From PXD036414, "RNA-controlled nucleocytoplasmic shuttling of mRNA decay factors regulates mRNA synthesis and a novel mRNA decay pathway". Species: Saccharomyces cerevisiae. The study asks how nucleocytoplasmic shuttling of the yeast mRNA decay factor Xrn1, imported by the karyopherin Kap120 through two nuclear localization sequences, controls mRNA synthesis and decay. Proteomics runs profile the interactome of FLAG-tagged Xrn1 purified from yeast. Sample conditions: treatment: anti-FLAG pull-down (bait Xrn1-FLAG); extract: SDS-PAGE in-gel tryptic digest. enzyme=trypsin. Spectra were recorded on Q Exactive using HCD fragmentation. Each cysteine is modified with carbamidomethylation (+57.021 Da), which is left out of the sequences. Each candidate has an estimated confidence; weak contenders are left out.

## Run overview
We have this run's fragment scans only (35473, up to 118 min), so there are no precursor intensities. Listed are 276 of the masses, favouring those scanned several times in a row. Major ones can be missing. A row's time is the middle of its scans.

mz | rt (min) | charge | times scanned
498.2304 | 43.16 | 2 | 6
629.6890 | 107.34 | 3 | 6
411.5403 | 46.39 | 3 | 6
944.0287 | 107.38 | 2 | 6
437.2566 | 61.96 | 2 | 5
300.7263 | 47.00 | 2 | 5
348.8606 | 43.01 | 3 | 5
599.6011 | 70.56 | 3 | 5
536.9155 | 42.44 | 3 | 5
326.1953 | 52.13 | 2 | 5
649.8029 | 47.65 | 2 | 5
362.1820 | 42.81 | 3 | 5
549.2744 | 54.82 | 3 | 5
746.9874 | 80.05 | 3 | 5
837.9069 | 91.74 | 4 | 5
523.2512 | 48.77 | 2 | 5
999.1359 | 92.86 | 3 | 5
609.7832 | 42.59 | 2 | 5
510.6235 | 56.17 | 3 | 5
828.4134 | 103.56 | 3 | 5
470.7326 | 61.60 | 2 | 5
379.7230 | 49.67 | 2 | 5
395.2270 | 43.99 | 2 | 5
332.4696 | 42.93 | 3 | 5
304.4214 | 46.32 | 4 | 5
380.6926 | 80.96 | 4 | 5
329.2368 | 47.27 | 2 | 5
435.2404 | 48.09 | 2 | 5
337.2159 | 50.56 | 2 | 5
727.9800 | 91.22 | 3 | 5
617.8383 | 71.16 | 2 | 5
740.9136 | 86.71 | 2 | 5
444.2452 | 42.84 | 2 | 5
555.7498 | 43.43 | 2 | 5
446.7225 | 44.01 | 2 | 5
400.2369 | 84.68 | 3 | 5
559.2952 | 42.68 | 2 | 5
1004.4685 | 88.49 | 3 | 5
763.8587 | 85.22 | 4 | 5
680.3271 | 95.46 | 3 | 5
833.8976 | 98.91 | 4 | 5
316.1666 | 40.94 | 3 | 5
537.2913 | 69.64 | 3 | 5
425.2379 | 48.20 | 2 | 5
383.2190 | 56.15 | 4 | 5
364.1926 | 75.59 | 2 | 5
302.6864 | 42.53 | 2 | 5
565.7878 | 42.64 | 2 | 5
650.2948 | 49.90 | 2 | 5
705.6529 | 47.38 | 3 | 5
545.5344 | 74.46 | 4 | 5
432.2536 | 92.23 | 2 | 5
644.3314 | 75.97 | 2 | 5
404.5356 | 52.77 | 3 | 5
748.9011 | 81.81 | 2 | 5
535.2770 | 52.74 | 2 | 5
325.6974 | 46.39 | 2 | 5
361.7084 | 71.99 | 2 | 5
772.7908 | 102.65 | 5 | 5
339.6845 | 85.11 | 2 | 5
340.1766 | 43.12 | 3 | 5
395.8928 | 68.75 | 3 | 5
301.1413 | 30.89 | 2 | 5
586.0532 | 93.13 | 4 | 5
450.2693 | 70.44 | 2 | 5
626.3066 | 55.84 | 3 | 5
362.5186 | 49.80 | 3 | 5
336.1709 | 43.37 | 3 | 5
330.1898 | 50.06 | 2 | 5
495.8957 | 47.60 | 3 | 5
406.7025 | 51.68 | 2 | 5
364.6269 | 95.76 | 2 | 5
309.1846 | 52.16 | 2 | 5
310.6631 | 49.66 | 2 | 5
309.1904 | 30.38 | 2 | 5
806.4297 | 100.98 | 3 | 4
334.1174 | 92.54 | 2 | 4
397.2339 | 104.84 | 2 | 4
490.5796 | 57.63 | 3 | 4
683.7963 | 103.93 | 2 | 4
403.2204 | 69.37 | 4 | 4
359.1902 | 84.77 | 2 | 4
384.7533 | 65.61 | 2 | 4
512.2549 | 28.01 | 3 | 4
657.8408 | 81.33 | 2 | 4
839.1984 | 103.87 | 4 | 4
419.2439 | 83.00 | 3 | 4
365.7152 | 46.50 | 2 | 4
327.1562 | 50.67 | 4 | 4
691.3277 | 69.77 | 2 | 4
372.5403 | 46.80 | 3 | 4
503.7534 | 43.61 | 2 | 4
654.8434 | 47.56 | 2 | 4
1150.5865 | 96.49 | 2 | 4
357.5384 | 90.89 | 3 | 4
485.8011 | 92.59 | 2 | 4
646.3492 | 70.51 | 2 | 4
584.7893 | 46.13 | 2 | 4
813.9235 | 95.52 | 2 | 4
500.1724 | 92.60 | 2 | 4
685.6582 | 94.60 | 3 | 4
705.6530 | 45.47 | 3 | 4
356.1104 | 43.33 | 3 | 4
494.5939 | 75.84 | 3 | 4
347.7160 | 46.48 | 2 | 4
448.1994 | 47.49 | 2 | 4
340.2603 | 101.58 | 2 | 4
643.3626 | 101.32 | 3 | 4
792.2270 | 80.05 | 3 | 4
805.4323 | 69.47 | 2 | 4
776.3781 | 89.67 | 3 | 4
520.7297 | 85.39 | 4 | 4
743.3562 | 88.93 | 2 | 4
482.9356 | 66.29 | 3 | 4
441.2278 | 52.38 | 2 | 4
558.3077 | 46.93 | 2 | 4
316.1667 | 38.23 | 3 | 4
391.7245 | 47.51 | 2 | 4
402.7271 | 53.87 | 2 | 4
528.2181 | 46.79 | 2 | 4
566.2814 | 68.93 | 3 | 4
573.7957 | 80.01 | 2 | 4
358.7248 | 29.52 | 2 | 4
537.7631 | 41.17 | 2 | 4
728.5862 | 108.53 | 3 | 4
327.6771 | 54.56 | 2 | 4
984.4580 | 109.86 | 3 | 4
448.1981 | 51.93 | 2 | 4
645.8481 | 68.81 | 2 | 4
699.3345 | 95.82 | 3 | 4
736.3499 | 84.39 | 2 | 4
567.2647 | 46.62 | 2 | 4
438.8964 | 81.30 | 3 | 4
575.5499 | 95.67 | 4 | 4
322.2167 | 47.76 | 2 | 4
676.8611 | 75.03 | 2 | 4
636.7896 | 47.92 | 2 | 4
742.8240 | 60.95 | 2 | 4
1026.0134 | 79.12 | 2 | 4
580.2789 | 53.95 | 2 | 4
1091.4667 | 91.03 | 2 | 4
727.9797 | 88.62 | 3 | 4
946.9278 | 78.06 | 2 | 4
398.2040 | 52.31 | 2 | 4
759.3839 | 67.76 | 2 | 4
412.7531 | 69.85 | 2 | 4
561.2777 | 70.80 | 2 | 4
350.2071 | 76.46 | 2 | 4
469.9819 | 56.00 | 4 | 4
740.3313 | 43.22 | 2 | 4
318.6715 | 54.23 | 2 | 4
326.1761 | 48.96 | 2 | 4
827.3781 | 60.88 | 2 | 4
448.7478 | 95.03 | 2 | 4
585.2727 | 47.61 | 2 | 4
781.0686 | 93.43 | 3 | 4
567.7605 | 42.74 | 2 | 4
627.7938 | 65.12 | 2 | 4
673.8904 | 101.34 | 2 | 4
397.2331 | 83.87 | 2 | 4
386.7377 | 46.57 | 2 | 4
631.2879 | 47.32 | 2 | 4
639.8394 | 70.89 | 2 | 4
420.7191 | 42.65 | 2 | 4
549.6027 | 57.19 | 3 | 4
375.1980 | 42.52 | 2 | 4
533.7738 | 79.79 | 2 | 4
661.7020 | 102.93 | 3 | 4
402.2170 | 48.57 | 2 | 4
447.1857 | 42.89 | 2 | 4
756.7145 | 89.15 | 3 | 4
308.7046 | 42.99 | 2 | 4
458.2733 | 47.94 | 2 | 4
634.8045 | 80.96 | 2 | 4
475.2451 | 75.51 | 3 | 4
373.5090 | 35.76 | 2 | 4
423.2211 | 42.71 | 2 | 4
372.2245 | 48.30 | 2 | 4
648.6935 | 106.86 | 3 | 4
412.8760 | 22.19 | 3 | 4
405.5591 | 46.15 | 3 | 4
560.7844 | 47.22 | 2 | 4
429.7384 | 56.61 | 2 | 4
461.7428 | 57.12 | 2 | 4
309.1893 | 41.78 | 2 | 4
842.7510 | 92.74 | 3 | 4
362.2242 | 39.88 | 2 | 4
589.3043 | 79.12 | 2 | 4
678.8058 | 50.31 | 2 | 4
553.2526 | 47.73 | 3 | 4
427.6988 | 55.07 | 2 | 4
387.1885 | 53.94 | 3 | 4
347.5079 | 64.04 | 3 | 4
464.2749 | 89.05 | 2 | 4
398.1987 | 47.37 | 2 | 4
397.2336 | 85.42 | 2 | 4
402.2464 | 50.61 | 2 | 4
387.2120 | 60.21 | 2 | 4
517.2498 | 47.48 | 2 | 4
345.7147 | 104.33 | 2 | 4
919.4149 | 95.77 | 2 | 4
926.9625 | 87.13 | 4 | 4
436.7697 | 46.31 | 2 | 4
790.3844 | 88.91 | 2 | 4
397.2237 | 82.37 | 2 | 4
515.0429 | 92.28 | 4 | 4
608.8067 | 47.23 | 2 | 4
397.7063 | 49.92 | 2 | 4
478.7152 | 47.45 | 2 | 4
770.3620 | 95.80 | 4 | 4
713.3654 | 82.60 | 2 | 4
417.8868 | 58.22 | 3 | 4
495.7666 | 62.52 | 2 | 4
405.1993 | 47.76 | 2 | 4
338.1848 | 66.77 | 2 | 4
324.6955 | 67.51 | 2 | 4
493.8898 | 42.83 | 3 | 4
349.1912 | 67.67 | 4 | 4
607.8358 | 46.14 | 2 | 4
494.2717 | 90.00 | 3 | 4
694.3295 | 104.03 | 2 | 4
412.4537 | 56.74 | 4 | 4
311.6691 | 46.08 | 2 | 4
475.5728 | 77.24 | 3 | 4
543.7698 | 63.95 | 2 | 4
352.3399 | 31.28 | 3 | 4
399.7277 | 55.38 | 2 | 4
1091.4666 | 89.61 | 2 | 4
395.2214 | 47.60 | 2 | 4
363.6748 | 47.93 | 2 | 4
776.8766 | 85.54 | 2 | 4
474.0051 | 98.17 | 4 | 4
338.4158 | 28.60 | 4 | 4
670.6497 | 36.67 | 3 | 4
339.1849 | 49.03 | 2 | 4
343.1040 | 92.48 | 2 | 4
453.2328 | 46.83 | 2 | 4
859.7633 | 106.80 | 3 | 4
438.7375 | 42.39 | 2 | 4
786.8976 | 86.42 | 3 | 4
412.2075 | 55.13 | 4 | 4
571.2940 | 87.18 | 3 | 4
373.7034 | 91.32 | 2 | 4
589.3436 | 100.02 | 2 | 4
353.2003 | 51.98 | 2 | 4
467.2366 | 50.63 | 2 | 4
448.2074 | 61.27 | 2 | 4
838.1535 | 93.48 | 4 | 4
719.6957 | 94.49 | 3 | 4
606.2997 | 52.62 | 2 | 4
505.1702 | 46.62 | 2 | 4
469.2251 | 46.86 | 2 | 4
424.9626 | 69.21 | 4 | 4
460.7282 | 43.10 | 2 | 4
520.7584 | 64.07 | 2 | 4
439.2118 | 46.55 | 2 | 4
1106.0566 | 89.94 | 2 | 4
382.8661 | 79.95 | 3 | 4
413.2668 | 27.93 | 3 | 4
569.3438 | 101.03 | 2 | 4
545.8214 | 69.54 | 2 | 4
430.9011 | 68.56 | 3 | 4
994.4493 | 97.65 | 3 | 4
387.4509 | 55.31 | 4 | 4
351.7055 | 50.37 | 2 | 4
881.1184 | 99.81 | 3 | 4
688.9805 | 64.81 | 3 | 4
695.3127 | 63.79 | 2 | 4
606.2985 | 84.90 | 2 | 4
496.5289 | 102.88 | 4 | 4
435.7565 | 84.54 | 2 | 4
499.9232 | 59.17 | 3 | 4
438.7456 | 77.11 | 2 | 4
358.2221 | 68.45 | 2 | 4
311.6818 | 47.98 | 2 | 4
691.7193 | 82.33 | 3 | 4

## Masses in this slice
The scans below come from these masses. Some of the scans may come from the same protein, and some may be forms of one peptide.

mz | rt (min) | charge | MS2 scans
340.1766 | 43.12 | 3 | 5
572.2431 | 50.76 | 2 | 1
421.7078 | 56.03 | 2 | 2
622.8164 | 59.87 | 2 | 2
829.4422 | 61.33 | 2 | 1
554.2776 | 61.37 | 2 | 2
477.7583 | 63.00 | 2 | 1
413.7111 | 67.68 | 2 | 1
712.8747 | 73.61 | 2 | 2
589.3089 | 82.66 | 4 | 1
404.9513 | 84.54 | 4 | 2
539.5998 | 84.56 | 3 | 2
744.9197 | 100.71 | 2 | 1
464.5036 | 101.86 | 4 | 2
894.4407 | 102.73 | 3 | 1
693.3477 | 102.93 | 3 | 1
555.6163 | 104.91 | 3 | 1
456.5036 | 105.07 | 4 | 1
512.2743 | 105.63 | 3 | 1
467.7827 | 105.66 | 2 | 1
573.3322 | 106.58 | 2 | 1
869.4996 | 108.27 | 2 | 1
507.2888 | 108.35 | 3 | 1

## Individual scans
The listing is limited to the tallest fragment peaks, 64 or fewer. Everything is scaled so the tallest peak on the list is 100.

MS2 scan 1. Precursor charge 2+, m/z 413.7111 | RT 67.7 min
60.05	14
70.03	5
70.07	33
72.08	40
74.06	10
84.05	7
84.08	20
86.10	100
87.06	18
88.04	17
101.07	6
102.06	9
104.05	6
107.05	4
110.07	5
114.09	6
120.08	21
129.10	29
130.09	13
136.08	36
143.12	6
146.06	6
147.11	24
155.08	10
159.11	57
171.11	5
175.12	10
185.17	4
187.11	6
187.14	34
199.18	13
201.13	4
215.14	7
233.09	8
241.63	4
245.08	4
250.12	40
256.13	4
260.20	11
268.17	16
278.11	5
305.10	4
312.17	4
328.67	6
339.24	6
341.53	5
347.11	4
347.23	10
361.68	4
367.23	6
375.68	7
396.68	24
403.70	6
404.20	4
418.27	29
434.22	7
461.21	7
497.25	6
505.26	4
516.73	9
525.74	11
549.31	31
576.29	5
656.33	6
Assignments:
ion	m/z
y1 +K	147.11
y2 +L	260.20
y3 +S	347.23
y4 +A	418.27
y5 +M	549.31
b2 +NY	278.11
y1-H2O	129.10
y1-NH3	130.09
y4-NH3++	201.13
a1	87.06
a2	250.12
immonium S	60.05
immonium K-NH3	84.08
immonium L/I	86.10
immonium M	104.05
immonium Y	136.08
ID: NYMASLK (0.99)

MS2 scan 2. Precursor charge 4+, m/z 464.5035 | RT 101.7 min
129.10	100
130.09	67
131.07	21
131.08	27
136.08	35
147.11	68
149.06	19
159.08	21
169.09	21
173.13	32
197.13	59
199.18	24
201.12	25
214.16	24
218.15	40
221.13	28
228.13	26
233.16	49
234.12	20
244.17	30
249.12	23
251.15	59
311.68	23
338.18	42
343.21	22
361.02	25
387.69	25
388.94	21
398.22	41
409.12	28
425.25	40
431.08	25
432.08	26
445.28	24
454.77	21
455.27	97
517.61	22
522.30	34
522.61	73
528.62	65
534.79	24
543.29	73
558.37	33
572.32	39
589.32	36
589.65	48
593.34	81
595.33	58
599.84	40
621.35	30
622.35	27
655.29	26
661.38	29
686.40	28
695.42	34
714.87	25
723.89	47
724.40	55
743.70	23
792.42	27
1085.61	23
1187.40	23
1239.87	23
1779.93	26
Assignments:
ion	m/z
y1 +K	147.11
y2 +A	218.15
y4 +NL	445.28
y5 +L	558.37
y6 +H	695.42
y9++ +TW[+31.9898]A	543.29
y10++ +L	599.84
y12++ +TF	723.89
y13++ +H	792.42
y13+++	528.62
y15+++ +SL	595.33
b2 +AS	159.08
y1-H2O	129.10
y1-NH3	130.09
y2-NH3	201.12
a2	131.08
a3	244.17
int(SLH)	338.18
y12++ isotope	724.40
ID: ASLHTFLTW[+31.9898]AHLNLAK (0.85); else none of these (0.15)

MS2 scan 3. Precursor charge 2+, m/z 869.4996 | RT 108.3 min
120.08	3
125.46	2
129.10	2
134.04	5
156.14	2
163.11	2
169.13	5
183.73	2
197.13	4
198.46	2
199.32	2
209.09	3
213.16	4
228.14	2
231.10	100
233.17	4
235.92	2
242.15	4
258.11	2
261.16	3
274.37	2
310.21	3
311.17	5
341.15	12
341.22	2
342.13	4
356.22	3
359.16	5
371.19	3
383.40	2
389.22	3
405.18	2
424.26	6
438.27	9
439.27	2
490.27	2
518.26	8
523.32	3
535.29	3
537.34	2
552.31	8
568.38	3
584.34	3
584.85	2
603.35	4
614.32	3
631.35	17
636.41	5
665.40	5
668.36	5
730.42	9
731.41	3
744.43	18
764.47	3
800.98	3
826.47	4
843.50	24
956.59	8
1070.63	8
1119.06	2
Assignments:
ion	m/z
y1 +D	134.04
y2 +P	231.10
y3 +Q	359.16
y6 +PVL	668.36
b2 +IF	261.16
b3 +Q	389.22
b4 +E	518.26
b5 +L	631.35
b6 +L	744.43
b7 +V	843.50
b8 +I	956.59
b9 +N	1070.63
y3-H2O	341.15
y3-NH3	342.13
b5-NH3	614.32
b7-NH3	826.47
a2	233.17
a4	490.27
a5	603.35
int(PV-CO)	169.13
int(PV)	197.13
int(LV)	213.16
int(IN)	228.14
int(LQ)	242.15
int(QE)	258.11
int(PVL)	310.21
int(NPV)	311.17
int(VLQ)	341.22
int(ELL)	356.22
int(QEL)	371.19
int(FQE)	405.18
int(VINP)	424.26
int(PVLQ)	438.27
immonium F	120.08
ID: IFQELLVINPVLQPD (0.90)

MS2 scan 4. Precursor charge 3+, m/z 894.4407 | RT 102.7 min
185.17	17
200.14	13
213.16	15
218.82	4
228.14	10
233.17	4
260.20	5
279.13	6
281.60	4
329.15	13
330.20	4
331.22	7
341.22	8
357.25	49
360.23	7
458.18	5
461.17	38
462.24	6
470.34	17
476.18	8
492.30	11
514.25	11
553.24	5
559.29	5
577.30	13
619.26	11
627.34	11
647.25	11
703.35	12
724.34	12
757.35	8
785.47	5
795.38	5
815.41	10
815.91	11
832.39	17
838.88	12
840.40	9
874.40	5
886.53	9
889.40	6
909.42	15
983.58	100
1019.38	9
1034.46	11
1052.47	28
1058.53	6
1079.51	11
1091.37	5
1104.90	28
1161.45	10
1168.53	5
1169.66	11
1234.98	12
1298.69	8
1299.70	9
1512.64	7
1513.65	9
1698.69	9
Assignments:
ion	m/z
y2 +LK	260.20
y3 +P	357.25
y4 +I	470.34
y7 +SLD	785.47
y8 +T	886.53
y9 +P	983.58
y9++	492.30
y10 +W	1169.66
y11 +E	1298.69
y14++ +PSM[+15.9949]	815.41
b3 +[+42.0106]-TNA	329.15
b4 +M[+15.9949]	476.18
b6 +KV	703.35
b7 +E	832.39
b8 +G	889.40
b9 +Y	1052.47
b13	1512.64
b14 +W	1698.69
y6-NH3++	341.22
b4-H2O	458.18
b9-H2O	1034.46
int(PSM[+15.9949]E)	461.17
int(PTSLD)	514.25
int(PTSLDI)	627.34
int(PSM[+15.9949]EW)	647.25
y14++ isotope	815.91
y11 isotope	1299.70
b13 isotope	1513.65
ID: [+42.0106]-TNAM[+15.9949]KVEGYPSM[+15.9949]EWPTSLDIPLK (0.90)

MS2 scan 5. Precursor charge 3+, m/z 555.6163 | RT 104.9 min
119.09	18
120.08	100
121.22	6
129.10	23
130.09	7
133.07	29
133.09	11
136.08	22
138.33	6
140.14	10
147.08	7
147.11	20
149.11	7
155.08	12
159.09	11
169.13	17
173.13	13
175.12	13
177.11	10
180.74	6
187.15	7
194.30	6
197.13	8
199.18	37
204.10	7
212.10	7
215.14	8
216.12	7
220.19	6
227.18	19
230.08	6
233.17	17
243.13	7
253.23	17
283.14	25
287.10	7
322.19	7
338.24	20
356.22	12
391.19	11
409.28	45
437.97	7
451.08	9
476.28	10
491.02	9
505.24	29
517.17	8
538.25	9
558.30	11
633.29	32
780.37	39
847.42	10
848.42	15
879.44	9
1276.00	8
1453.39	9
Assignments:
ion	m/z
y1 +R	175.12
y3 +SE	391.19
y4 +N	505.24
y5 +Q	633.29
y6 +F	780.37
b2 +LI	227.18
b3 +E	356.22
b5 +MA	558.30
a2	199.18
immonium F	120.08
ID: LIEMALDVFQNSER (0.99)

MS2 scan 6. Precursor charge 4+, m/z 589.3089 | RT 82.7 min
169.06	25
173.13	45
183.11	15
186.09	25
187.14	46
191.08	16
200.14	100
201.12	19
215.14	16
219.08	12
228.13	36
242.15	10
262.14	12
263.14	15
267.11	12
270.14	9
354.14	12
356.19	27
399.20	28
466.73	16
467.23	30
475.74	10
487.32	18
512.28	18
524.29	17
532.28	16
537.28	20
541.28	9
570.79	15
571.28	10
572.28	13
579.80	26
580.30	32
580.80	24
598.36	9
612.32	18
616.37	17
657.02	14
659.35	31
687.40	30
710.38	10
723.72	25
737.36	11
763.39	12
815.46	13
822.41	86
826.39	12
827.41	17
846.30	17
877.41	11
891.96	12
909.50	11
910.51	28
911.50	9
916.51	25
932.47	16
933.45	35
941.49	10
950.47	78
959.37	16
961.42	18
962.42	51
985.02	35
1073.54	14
Assignments:
ion	m/z
y4	487.32
y5 +E	616.37
y6 +A	687.40
y7 +Q	815.46
y8 +T	916.51
y15++	891.96
y16++ +V	941.49
y17++ +S	985.02
y17+++	657.02
y19+++ +SL	723.72
b2 +GQ	186.09
y5-H2O	598.36
b2-NH3	169.06
ID: GQSLSVETKEHELTQAELNLK (0.90)

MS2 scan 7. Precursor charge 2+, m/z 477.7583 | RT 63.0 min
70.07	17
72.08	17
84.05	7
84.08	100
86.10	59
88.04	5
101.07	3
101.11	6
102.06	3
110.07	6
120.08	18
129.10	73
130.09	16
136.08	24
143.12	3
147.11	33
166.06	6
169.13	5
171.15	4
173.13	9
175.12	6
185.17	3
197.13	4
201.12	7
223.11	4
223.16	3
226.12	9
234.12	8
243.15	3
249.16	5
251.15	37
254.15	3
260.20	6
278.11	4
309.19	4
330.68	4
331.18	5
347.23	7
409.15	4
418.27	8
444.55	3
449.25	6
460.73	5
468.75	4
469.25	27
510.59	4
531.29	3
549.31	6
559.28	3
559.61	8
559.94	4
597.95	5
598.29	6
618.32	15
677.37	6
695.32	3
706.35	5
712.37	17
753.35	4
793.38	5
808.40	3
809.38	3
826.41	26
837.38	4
Compared with scan 1, the neutral mass is about 128.09 Da heavier. Recurring here: scan 1's y1, y2, y3, y4 and y5.
Assignments:
ion	m/z
y1 +K	147.11
y2 +L	260.20
y3 +S	347.23
y4 +A	418.27
y5 +M	549.31
y6 +Y	712.37
y7 +N	826.41
b2 +KN	243.15
b6	695.32
b7 +L	808.40
y1-H2O	129.10
y1-NH3	130.09
y4-NH3++	201.12
b2-NH3	226.12
a1	101.11
parent-H2O++	468.75
parent-NH3++	469.25
int(NYM)	409.15
immonium K-NH3	84.08
immonium L/I	86.10
immonium Y	136.08
ID: KNYMASLK (0.99)

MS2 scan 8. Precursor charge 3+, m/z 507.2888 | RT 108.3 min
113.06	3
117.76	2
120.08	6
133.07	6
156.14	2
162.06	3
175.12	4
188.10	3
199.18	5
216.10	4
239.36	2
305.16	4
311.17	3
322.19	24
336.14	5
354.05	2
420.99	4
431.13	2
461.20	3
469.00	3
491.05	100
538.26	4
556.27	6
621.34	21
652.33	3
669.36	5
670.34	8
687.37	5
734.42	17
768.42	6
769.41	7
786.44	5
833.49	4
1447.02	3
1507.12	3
Assignments:
ion	m/z
y1 +R	175.12
y2 +F	322.19
y5 +LGE	621.34
y5++	311.17
y6 +L	734.42
y7 +V	833.49
b2 +NT	216.10
b5 +SAS	461.20
b7 +IL	687.37
b8 +V	786.44
y2-NH3	305.16
b6-H2O	556.27
b7-H2O	669.36
b7-NH3	670.34
b8-H2O	768.42
b8-NH3	769.41
a2	188.10
immonium F	120.08
ID: NTSASILVLLGEFR (0.99)

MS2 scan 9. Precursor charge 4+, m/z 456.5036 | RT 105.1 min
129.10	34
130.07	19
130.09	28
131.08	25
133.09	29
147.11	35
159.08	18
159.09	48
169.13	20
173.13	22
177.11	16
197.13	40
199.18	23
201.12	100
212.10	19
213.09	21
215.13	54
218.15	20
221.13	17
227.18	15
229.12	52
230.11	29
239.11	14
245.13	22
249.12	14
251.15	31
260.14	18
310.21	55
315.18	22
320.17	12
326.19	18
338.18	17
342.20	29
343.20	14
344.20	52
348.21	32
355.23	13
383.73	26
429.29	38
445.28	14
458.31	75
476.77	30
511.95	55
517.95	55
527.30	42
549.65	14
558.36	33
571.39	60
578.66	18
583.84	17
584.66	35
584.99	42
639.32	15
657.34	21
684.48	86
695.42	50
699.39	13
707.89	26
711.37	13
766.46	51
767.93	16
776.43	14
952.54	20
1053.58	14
Relative to scan 2, the neutral mass is about 32.00 Da lighter. Shared peaks include scan 2's b2, y1, y2, y4, y5 and y6. Moved by the same mass, divided by the ion's charge: that scan's y9++ to 527.30, y10++ to 583.84, y12++ to 707.89, y13++ to 776.43, y13+++ to 517.95.
Assignments:
ion	m/z
y1 +K	147.11
y2 +A	218.15
y4 +NL	445.28
y5 +L	558.36
y6 +H	695.42
y6++	348.21
y7 +A	766.46
y7++	383.73
y8 +W	952.54
y8++	476.77
y9 +T	1053.58
y9++	527.30
y10++ +L	583.84
y12++ +TF	707.89
y13++ +H	776.43
y13+++	517.95
y15+++ +SL	584.66
b2 +AS	159.08
b6	657.34
y1-H2O	129.10
y1-NH3	130.09
y2-NH3	201.12
y12-NH3++	699.39
b6-H2O	639.32
a2	131.08
int(TF-CO)	221.13
int(HT)	239.11
int(TF)	249.12
int(LH)	251.15
int(SLH-H2O)	320.17
int(SLH)	338.18
immonium W	159.09
y15+++ isotope	584.99
ID: ASLHTFLTWAHLNLAK (0.99)

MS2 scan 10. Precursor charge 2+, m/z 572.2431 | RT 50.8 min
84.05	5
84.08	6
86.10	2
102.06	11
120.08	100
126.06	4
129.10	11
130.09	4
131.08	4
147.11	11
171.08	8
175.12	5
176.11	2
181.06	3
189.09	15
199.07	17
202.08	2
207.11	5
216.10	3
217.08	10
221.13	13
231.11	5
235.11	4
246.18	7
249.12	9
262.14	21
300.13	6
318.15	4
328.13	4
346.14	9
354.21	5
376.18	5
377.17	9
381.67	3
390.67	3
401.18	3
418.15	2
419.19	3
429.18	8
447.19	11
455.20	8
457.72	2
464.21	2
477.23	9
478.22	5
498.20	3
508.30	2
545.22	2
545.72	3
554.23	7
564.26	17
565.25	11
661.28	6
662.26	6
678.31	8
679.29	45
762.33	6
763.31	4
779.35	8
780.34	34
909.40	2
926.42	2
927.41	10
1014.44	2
Assignments:
ion	m/z
y1 +K	147.11
y2 +D	262.14
y3 +N[+0.9840]	377.17
y4 +T	478.22
y5 +S	565.25
y6 +N	679.29
y7 +T	780.34
y7++	390.67
y8 +F	927.41
y8++	464.21
y9 +S	1014.44
b2 +ES	217.08
y1-H2O	129.10
y1-NH3	130.09
y6-H2O	661.28
y6-NH3	662.26
y7-H2O	762.33
y7-NH3	763.31
y7-H2O++	381.67
y8-H2O	909.40
y8-H2O++	455.20
b2-H2O	199.07
b3-H2O	346.14
b4-H2O	447.19
a1	102.06
a2	189.09
int(NS)	202.08
int(SF-CO)	207.11
int(TN)	216.10
int(FT-CO)	221.13
int(FT-H2O)	231.11
int(SF)	235.11
int(FT)	249.12
int(NSTN[+0.9840])	418.15
immonium E-H2O	84.05
immonium K-NH3	84.08
immonium F	120.08
ID: ESFTNSTN[+0.9840]DK (0.50); else ESFTN[+0.9840]STNDK (0.50)
Same sequence; the site is what is uncertain.

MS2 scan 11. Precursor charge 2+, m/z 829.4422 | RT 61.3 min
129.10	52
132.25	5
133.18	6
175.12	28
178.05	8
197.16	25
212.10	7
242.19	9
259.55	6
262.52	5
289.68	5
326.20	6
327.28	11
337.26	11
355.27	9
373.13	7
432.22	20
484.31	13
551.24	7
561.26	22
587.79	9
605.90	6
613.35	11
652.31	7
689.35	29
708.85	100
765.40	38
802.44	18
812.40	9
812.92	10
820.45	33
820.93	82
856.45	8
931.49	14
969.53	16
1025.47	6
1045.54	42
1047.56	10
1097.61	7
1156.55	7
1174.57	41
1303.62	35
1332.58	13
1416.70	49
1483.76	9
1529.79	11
Assignments:
ion	m/z
y1 +R	175.12
y3 +QE	432.22
y4 +E	561.26
y5 +K	689.35
y6 +L	802.44
y7 +E	931.49
y8 +N	1045.54
y9 +E	1174.57
y9++	587.79
y10 +E	1303.62
y10++	652.31
y11 +L	1416.70
y11++	708.85
y12 +I	1529.79
y12++	765.40
b2 +KI	242.19
b3 +L	355.27
b4 +E	484.31
b5 +E	613.35
b7 +NE	856.45
b8 +L	969.53
b9 +K	1097.61
b12 +EQE	1483.76
y9-H2O	1156.55
b3-H2O	337.26
a3	327.28
parent-H2O++	820.45
parent-NH3++	820.93
ID: KILEENELKEQER (0.99)

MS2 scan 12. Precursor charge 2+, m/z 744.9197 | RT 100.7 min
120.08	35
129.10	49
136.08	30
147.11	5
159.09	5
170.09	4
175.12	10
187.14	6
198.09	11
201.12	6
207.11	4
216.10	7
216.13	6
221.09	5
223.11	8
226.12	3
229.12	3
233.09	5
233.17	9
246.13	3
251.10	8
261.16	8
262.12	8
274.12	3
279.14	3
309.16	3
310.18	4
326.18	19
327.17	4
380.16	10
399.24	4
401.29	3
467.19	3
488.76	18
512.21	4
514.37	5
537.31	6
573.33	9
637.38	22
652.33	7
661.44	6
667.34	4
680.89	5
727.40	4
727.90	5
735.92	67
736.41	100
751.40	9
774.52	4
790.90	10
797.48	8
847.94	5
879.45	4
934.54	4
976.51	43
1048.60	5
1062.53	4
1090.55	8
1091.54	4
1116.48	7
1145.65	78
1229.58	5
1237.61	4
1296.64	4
Assignments:
ion	m/z
y1 +R	175.12
y3 +LL	401.29
y4 +L	514.37
y5 +F	661.44
y6 +L	774.52
y8 +NC	1048.60
y9 +P	1145.65
y9++	573.33
y10++ +K	637.38
y11++ +S	680.89
b2 +QS	216.10
b2-H2O	198.09
b3-H2O	326.18
b3-NH3	327.17
parent-H2O++	735.92
parent-NH3++	736.41
int(SK)	216.13
int(LF-CO)	233.17
int(CL-CO)	246.13
int(LF)	261.16
int(CL)	274.12
immonium F	120.08
ID: QSKPNCLFLLLR (0.99)

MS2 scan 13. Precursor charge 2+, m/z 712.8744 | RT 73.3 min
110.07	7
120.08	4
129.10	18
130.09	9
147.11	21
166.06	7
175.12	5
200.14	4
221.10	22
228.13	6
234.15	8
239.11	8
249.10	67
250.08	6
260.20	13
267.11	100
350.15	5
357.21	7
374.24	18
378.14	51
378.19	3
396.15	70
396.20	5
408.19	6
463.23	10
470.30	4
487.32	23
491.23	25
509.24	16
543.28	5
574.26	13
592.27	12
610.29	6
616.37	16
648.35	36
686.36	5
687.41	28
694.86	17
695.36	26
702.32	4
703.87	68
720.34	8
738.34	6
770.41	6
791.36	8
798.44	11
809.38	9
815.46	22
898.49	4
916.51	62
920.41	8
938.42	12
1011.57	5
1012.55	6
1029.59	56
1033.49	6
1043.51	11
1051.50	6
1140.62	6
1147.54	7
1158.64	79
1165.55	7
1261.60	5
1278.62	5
Relative to scan 6, this peptide measures about 929.47 Da lighter. Shared peaks include that scan's y4, y5, y6, y7 and y8.
Assignments:
ion	m/z
y1 +K	147.11
y2 +L	260.20
y3 +N	374.24
y4 +L	487.32
y5 +E	616.37
y6 +A	687.41
y7 +Q	815.46
y8 +T	916.51
y9 +L	1029.59
y10 +E	1158.64
y11++ +H	648.35
b2 +EH	267.11
b3 +E	396.15
b4 +L	509.24
b5 +T	610.29
b6 +Q	738.34
b7 +A	809.38
b8 +E	938.42
b9 +L	1051.50
b10 +N	1165.55
y1-H2O	129.10
y1-NH3	130.09
y3-NH3	357.21
y4-NH3	470.30
y7-NH3	798.44
y8-H2O	898.49
y10-H2O	1140.62
b2-H2O	249.10
b3-H2O	378.14
b4-H2O	491.23
b5-H2O	592.27
b6-H2O	720.34
b7-H2O	791.36
b8-H2O	920.41
b9-H2O	1033.49
b10-H2O	1147.54
b11-NH3	1261.60
a2	239.11
parent-H2O++	703.87
int(LN-CO)	200.14
int(LN)	228.13
immonium H	110.07
ID: EHELTQAELNLK (0.99)

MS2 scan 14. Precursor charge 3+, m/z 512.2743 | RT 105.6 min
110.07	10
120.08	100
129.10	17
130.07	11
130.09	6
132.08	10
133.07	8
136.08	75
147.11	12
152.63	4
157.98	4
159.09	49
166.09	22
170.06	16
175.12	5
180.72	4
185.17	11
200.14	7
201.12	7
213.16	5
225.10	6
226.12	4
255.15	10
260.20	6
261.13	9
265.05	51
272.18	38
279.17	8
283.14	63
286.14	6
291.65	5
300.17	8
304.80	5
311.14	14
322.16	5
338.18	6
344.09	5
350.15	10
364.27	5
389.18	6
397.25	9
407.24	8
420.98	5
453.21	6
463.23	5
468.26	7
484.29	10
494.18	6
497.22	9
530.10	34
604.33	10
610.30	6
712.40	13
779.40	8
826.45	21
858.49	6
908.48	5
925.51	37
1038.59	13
Assignments:
ion	m/z
y1 +K	147.11
y2 +L	260.20
y3 +H	397.25
y4 +S	484.29
y6 +DL	712.40
y7 +N	826.45
y8 +V	925.51
y9 +I	1038.59
b2 +FY	311.14
b3 +W	497.22
b4 +I	610.30
y1-H2O	129.10
y1-NH3	130.09
y8-NH3	908.48
y10-NH3++	604.33
a2	283.14
int(IV-CO)	185.17
int(LS)	201.12
int(IV)	213.16
int(SH)	225.10
int(WI-CO)	272.18
int(WI)	300.17
int(YW-CO)	322.16
int(LSH)	338.18
int(YW)	350.15
int(DLSH)	453.21
int(YWI)	463.23
immonium H	110.07
immonium F	120.08
immonium Y	136.08
immonium W	159.09
ID: FYWIVNDLSHLK (0.99)

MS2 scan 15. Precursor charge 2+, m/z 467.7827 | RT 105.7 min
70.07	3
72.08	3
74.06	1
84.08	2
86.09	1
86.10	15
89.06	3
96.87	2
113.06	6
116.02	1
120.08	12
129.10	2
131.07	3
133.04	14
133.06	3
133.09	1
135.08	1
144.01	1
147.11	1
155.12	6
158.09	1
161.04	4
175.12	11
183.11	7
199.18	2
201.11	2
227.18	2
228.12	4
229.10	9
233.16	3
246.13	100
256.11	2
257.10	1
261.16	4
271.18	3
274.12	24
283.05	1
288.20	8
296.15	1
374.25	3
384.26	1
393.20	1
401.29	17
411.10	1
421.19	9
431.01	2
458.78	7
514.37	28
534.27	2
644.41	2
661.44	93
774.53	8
Compared with scan 12, the neutral mass is about 554.27 Da lighter. The peaks in common include that scan's y1, y3, y4, y5 and y6.
Assignments:
ion	m/z
y1 +R	175.12
y2 +L	288.20
y3 +L	401.29
y4 +L	514.37
y5 +F	661.44
y6 +L	774.53
b2 +CL	274.12
b3 +F	421.19
b4 +L	534.27
y1-NH3	158.09
y2-NH3	271.18
y3-NH3	384.26
y5-NH3	644.41
b2-H2O	256.11
a1	133.04
a2	246.13
a3	393.20
parent-H2O++	458.78
int(LL-CO)	199.18
int(LL)	227.18
int(LF-CO)	233.16
int(LF)	261.16
int(LFL)	374.25
immonium L/I	86.10
immonium F	120.08
ID: CLFLLLR (0.99)

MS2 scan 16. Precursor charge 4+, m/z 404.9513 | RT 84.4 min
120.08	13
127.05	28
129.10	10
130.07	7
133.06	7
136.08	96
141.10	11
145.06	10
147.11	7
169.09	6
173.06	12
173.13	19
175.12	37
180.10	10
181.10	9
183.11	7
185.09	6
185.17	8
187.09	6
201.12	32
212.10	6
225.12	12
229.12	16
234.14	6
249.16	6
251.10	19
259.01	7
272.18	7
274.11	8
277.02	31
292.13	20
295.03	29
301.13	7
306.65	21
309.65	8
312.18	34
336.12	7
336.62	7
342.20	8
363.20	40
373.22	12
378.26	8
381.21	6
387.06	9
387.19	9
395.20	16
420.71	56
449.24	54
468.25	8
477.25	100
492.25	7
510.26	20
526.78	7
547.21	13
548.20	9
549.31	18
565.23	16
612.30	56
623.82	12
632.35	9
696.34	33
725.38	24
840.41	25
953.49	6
Assignments:
ion	m/z
y1 +R	175.12
y2 +H	312.18
y3 +H	449.24
y3++	225.12
y4 +Y	612.30
y4++	306.65
y5 +I	725.38
y5++	363.20
y6 +D	840.41
y6++	420.71
y7 +L	953.49
y7++	477.25
y8++ +V	526.78
b2 +GD	173.06
b3 +Y	336.12
b5 +QT	565.23
y7-H2O++	468.25
b5-H2O	547.21
b5-NH3	548.20
a2	145.06
int(TV-CO)	173.13
int(TV-H2O)	183.11
int(TV)	201.12
int(LD)	229.12
int(YQ)	292.13
int(LDI)	342.20
immonium Y	136.08
ID: GDYQTVLDIYHHR (0.99)

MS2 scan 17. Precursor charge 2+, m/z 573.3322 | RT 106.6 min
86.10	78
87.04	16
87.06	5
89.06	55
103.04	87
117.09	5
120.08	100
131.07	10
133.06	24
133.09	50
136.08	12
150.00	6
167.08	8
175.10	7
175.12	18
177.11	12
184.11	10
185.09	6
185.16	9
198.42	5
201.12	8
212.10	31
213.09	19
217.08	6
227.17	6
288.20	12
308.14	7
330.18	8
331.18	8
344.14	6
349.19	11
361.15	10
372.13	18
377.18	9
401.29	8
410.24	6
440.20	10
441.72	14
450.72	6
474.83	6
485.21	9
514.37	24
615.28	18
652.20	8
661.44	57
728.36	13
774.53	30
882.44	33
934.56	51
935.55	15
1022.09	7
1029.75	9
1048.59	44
Relative to scan 15, this peptide measures about 211.10 Da heavier. Recurring here: scan 15's y1, y2, y3, y4, y5 and y6. Shifted by that mass: that scan's b2 to 485.21 (b4 here).
Assignments:
ion	m/z
y1 +R	175.12
y2 +L	288.20
y3 +L	401.29
y4 +L	514.37
y5 +F	661.44
y6 +L	774.53
y7 +C	934.56
y8 +N	1048.59
b2 +PN	212.10
b3 +C	372.13
b4 +L	485.21
a2	184.11
a3	344.14
int(LL)	227.17
immonium L/I	86.10
immonium N	87.06
immonium F	120.08
ID: PNCLFLLLR (0.99)

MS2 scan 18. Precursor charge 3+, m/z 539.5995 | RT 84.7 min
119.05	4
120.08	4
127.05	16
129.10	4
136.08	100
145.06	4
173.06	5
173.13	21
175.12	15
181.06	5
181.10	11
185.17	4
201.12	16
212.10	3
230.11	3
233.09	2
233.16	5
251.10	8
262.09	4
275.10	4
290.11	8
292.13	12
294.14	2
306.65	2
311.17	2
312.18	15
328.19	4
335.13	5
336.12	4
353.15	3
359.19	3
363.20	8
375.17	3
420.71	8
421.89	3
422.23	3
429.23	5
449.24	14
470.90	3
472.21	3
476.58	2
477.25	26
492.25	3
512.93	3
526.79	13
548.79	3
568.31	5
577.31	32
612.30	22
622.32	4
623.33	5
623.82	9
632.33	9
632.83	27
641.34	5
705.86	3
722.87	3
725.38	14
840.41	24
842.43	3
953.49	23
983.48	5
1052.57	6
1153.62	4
The same neutral mass as scan 16, in a different charge state and at about the same time. Recurring here: scan 16's y4++, y5, y5++, y6, y6++, y7, y7++ and y8++.
Assignments:
ion	m/z
y1 +R	175.12
y2 +H	312.18
y3 +H	449.24
y4 +Y	612.30
y4++	306.65
y5 +I	725.38
y5++	363.20
y6 +D	840.41
y6++	420.71
y7 +L	953.49
y7++	477.25
y8 +V	1052.57
y8++	526.79
y9 +T	1153.62
y9++	577.31
y10++ +Q	641.34
y11++ +Y	722.87
b2 +GD	173.06
b3 +Y	336.12
y9-H2O++	568.31
y10-H2O++	632.33
y10-NH3++	632.83
a2	145.06
int(TV-CO)	173.13
int(TV)	201.12
int(QT-H2O)	212.10
int(QT)	230.11
int(YQ)	292.13
int(VLD)	328.19
int(TVLD)	429.23
int(YQTV)	492.25
immonium Y	136.08
ID: GDYQTVLDIYHHR (0.99)

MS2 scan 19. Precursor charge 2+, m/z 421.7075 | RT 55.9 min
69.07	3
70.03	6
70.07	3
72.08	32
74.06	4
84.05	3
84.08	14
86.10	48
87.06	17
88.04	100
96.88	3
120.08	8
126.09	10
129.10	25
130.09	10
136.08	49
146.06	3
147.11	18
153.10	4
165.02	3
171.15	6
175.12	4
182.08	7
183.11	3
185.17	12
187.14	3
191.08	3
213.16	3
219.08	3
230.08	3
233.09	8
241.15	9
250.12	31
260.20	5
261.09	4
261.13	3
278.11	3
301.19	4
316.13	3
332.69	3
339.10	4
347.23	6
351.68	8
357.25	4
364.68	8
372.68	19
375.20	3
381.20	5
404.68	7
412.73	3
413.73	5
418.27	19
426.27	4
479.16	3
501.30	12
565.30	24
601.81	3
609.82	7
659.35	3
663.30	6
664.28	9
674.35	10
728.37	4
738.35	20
Relative to scan 1, the neutral mass is about 15.99 Da heavier. The peaks in common include scan 1's b2, y1, y2, y3 and y4. Moved by the same mass: that scan's y5 to 565.30.
Assignments:
ion	m/z
y1 +K	147.11
y2 +L	260.20
y3 +S	347.23
y4 +A	418.27
y5 +M[+15.9949]	565.30
y6 +Y	728.37
y6++	364.68
b2 +NY	278.11
y1-H2O	129.10
y1-NH3	130.09
y5-CH4SO	501.30
y6-CH4SO++	332.69
b2-NH3	261.09
b4-NH3	479.16
a1	87.06
a2	250.12
immonium K-NH3	84.08
immonium L/I	86.10
immonium Y	136.08
ID: NYM[+15.9949]ASLK (0.99)

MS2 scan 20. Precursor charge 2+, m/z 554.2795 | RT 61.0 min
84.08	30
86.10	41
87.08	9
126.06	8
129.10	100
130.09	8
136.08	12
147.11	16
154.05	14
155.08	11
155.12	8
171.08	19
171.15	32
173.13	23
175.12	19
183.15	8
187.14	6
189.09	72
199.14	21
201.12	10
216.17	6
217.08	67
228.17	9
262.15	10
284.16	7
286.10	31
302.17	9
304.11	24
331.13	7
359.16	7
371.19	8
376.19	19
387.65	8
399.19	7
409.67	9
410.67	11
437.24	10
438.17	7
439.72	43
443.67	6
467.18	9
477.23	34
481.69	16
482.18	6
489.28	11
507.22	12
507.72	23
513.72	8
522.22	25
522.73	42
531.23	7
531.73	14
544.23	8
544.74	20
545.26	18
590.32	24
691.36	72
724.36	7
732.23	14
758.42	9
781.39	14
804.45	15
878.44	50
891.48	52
Assignments:
ion	m/z
y1 +K	147.11
y3 +ND	376.19
y4 +T	477.23
y5 +I	590.32
y6 +T	691.36
y7 +I	804.45
y8 +S	891.48
b2 +SE	217.08
b3 +S	304.11
y1-H2O	129.10
y1-NH3	130.09
y8-H2O++	437.24
b3-H2O	286.10
b4-H2O	399.19
a2	189.09
int(SIT-H2O)	284.16
int(SIT)	302.17
int(TND)	331.13
immonium K-NH3	84.08
immonium L/I	86.10
ID: SESITITNDK (0.99)

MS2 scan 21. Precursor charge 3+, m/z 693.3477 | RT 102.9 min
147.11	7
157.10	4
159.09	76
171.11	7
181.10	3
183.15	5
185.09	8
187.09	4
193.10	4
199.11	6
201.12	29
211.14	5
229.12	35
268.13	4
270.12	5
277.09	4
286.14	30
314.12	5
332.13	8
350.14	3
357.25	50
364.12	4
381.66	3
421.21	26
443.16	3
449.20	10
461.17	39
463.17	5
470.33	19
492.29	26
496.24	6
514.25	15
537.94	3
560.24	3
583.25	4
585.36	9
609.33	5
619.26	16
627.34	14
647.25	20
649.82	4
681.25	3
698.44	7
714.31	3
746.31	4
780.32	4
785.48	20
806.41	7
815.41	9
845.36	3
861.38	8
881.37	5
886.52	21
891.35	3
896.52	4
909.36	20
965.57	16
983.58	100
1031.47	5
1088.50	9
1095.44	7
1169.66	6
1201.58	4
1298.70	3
Relative to scan 4, this peptide measures about 603.28 Da lighter. The peaks in common include that scan's y4, y7, y8, y9, y9++, y10, y11 and y14++. Moved by the same mass: that scan's b9 to 449.20 (b4 here), b13 to 909.36 (b8 here).
Assignments:
ion	m/z
y1 +K	147.11
y3 +PL	357.25
y4 +I	470.33
y5 +D	585.36
y6 +L	698.44
y7 +S	785.48
y8 +T	886.52
y9 +P	983.58
y9++	492.29
y10 +W	1169.66
y11 +E	1298.70
y14++ +PSM[+15.9949]	815.41
b2 +VE	229.12
b3 +G	286.14
b4 +Y	449.20
b7 +PSM[+15.9949]	780.32
b8 +E	909.36
b9 +W	1095.44
y9-H2O	965.57
y14-H2O++	806.41
b3-H2O	268.13
b8-CH4SO	845.36
b8-H2O	891.35
a2	201.12
a4	421.21
a8	881.37
int(PS-CO)	157.10
int(PT-CO)	171.11
int(PT-H2O)	181.10
int(IP-CO)	183.15
int(PS)	185.09
int(PT)	199.11
int(IP)	211.14
int(M[+15.9949]E)	277.09
int(PSM[+15.9949]-H2O)	314.12
int(PSM[+15.9949])	332.13
int(EGY)	350.14
int(SM[+15.9949]E)	364.12
int(PSM[+15.9949]E)	461.17
int(M[+15.9949]EW)	463.17
int(PTSLD)	514.25
int(PTSLDI)	627.34
int(PSM[+15.9949]EW)	647.25
immonium W	159.09
ID: VEGYPSM[+15.9949]EWPTSLDIPLK (0.99)

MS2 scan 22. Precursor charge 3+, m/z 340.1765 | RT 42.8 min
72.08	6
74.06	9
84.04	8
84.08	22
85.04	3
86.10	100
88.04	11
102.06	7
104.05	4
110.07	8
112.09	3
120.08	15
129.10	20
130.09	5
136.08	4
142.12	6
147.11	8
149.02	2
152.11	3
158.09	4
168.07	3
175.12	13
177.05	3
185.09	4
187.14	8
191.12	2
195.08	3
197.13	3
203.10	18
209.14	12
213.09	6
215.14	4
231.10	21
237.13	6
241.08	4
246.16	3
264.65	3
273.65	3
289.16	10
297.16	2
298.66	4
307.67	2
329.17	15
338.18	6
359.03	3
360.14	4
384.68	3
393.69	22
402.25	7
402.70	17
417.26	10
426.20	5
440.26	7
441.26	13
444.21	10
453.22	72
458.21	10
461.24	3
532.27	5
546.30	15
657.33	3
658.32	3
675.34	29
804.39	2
Assignments:
ion	m/z
y1 +R	175.12
y2 +N	289.16
y3 +K	417.26
y4 +E	546.30
y4++	273.65
y5 +E	675.34
y5++	338.18
y6 +E	804.39
y6++	402.70
y7++ +T	453.22
b2 +LT	215.14
y1-NH3	158.09
y4-H2O++	264.65
y5-H2O	657.33
y5-NH3	658.32
y5-H2O++	329.17
y6-H2O++	393.69
y7-H2O++	444.21
b2-H2O	197.13
a2	187.14
int(TE-CO)	203.10
int(TE-H2O)	213.09
int(TE)	231.10
immonium T	74.06
immonium E-H2O	84.04
immonium K-NH3	84.08
immonium L/I	86.10
immonium E	102.06
immonium R-NH3	112.09
ID: LTEEEKNR (0.99)

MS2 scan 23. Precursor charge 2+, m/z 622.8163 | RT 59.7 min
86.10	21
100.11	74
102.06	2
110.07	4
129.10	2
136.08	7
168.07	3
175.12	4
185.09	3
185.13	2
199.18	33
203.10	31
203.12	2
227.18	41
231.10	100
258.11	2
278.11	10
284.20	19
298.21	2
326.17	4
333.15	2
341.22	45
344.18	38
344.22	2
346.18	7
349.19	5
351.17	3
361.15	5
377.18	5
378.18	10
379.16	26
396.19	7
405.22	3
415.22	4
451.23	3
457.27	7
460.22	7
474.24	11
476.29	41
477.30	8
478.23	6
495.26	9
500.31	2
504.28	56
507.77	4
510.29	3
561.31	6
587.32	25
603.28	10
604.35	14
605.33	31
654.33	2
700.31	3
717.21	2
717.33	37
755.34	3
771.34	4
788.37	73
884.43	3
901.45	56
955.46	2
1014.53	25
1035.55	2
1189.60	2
Assignments:
ion	m/z
y1 +R	175.12
y3 +GN	346.18
y4 +Q	474.24
y5 +E	603.28
y6 +N	717.33
y7 +A	788.37
y8 +L	901.45
y8++	451.23
y9 +I	1014.53
y9++	507.77
b2 +TE	231.10
b3 +I	344.18
b4 +L	457.27
y6-NH3	700.31
y7-NH3	771.34
y8-NH3	884.43
b3-H2O	326.17
b5-H2O	510.29
a2	203.10
int(LA)	185.13
int(IL-CO)	199.18
int(IL)	227.18
int(EQ)	258.11
int(ILA)	298.21
immonium L/I	86.10
immonium E	102.06
ID: TEILANEQGNR (0.99)

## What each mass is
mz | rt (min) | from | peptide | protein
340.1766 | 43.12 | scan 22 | LTEEEKNR | CSN1S2 of Bos taurus, a contaminant
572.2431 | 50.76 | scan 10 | ESFTNSTN[+0.9840]DK (site uncertain) | CTR9
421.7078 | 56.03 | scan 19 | NYM[+15.9949]ASLK | CTR9
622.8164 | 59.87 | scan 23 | TEILANEQGNR | KAR2
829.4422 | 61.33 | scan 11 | KILEENELKEQER | a variant or close relative of CTR9
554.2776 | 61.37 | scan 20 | SESITITNDK | KAR2
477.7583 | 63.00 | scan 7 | KNYMASLK | CTR9
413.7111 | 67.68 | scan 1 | NYMASLK | CTR9
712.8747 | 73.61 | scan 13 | EHELTQAELNLK | CTR9
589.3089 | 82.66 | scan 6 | GQSLSVETKEHELTQAELNLK | CTR9
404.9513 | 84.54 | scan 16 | GDYQTVLDIYHHR | CTR9
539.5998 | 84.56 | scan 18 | GDYQTVLDIYHHR | CTR9
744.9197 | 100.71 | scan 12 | QSKPNCLFLLLR | CTR9
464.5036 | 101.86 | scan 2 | ASLHTFLTW[+31.9898]AHLNLAK | CTR9
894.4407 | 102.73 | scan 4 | [+42.0106]-TNAM[+15.9949]KVEGYPSM[+15.9949]EWPTSLDIPLK | CTR9
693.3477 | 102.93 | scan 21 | VEGYPSM[+15.9949]EWPTSLDIPLK | CTR9
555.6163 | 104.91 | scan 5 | LIEMALDVFQNSER | CTR9
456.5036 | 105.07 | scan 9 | ASLHTFLTWAHLNLAK | CTR9
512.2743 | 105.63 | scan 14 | FYWIVNDLSHLK | FRE1
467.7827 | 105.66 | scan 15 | CLFLLLR | CTR9
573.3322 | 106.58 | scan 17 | PNCLFLLLR | CTR9
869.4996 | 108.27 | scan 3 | IFQELLVINPVLQPD | CTR9
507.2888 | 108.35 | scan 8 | NTSASILVLLGEFR | CTR9

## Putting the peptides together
- Scans 1, 2, 3, 4, 5, 6, 7, 8, 9, 10, 11, 12, 13, 15, 16, 17, 18, 19 and 21: 16 peptides of RNA polymerase-associated protein CTR9 (CTR9, P89105) or of its close relatives.
- Scans 20 and 23: 2 peptides of Endoplasmic reticulum chaperone BiP (KAR2, P16474). These scans cover residues 72-82 and 541-550 of its 682 residues.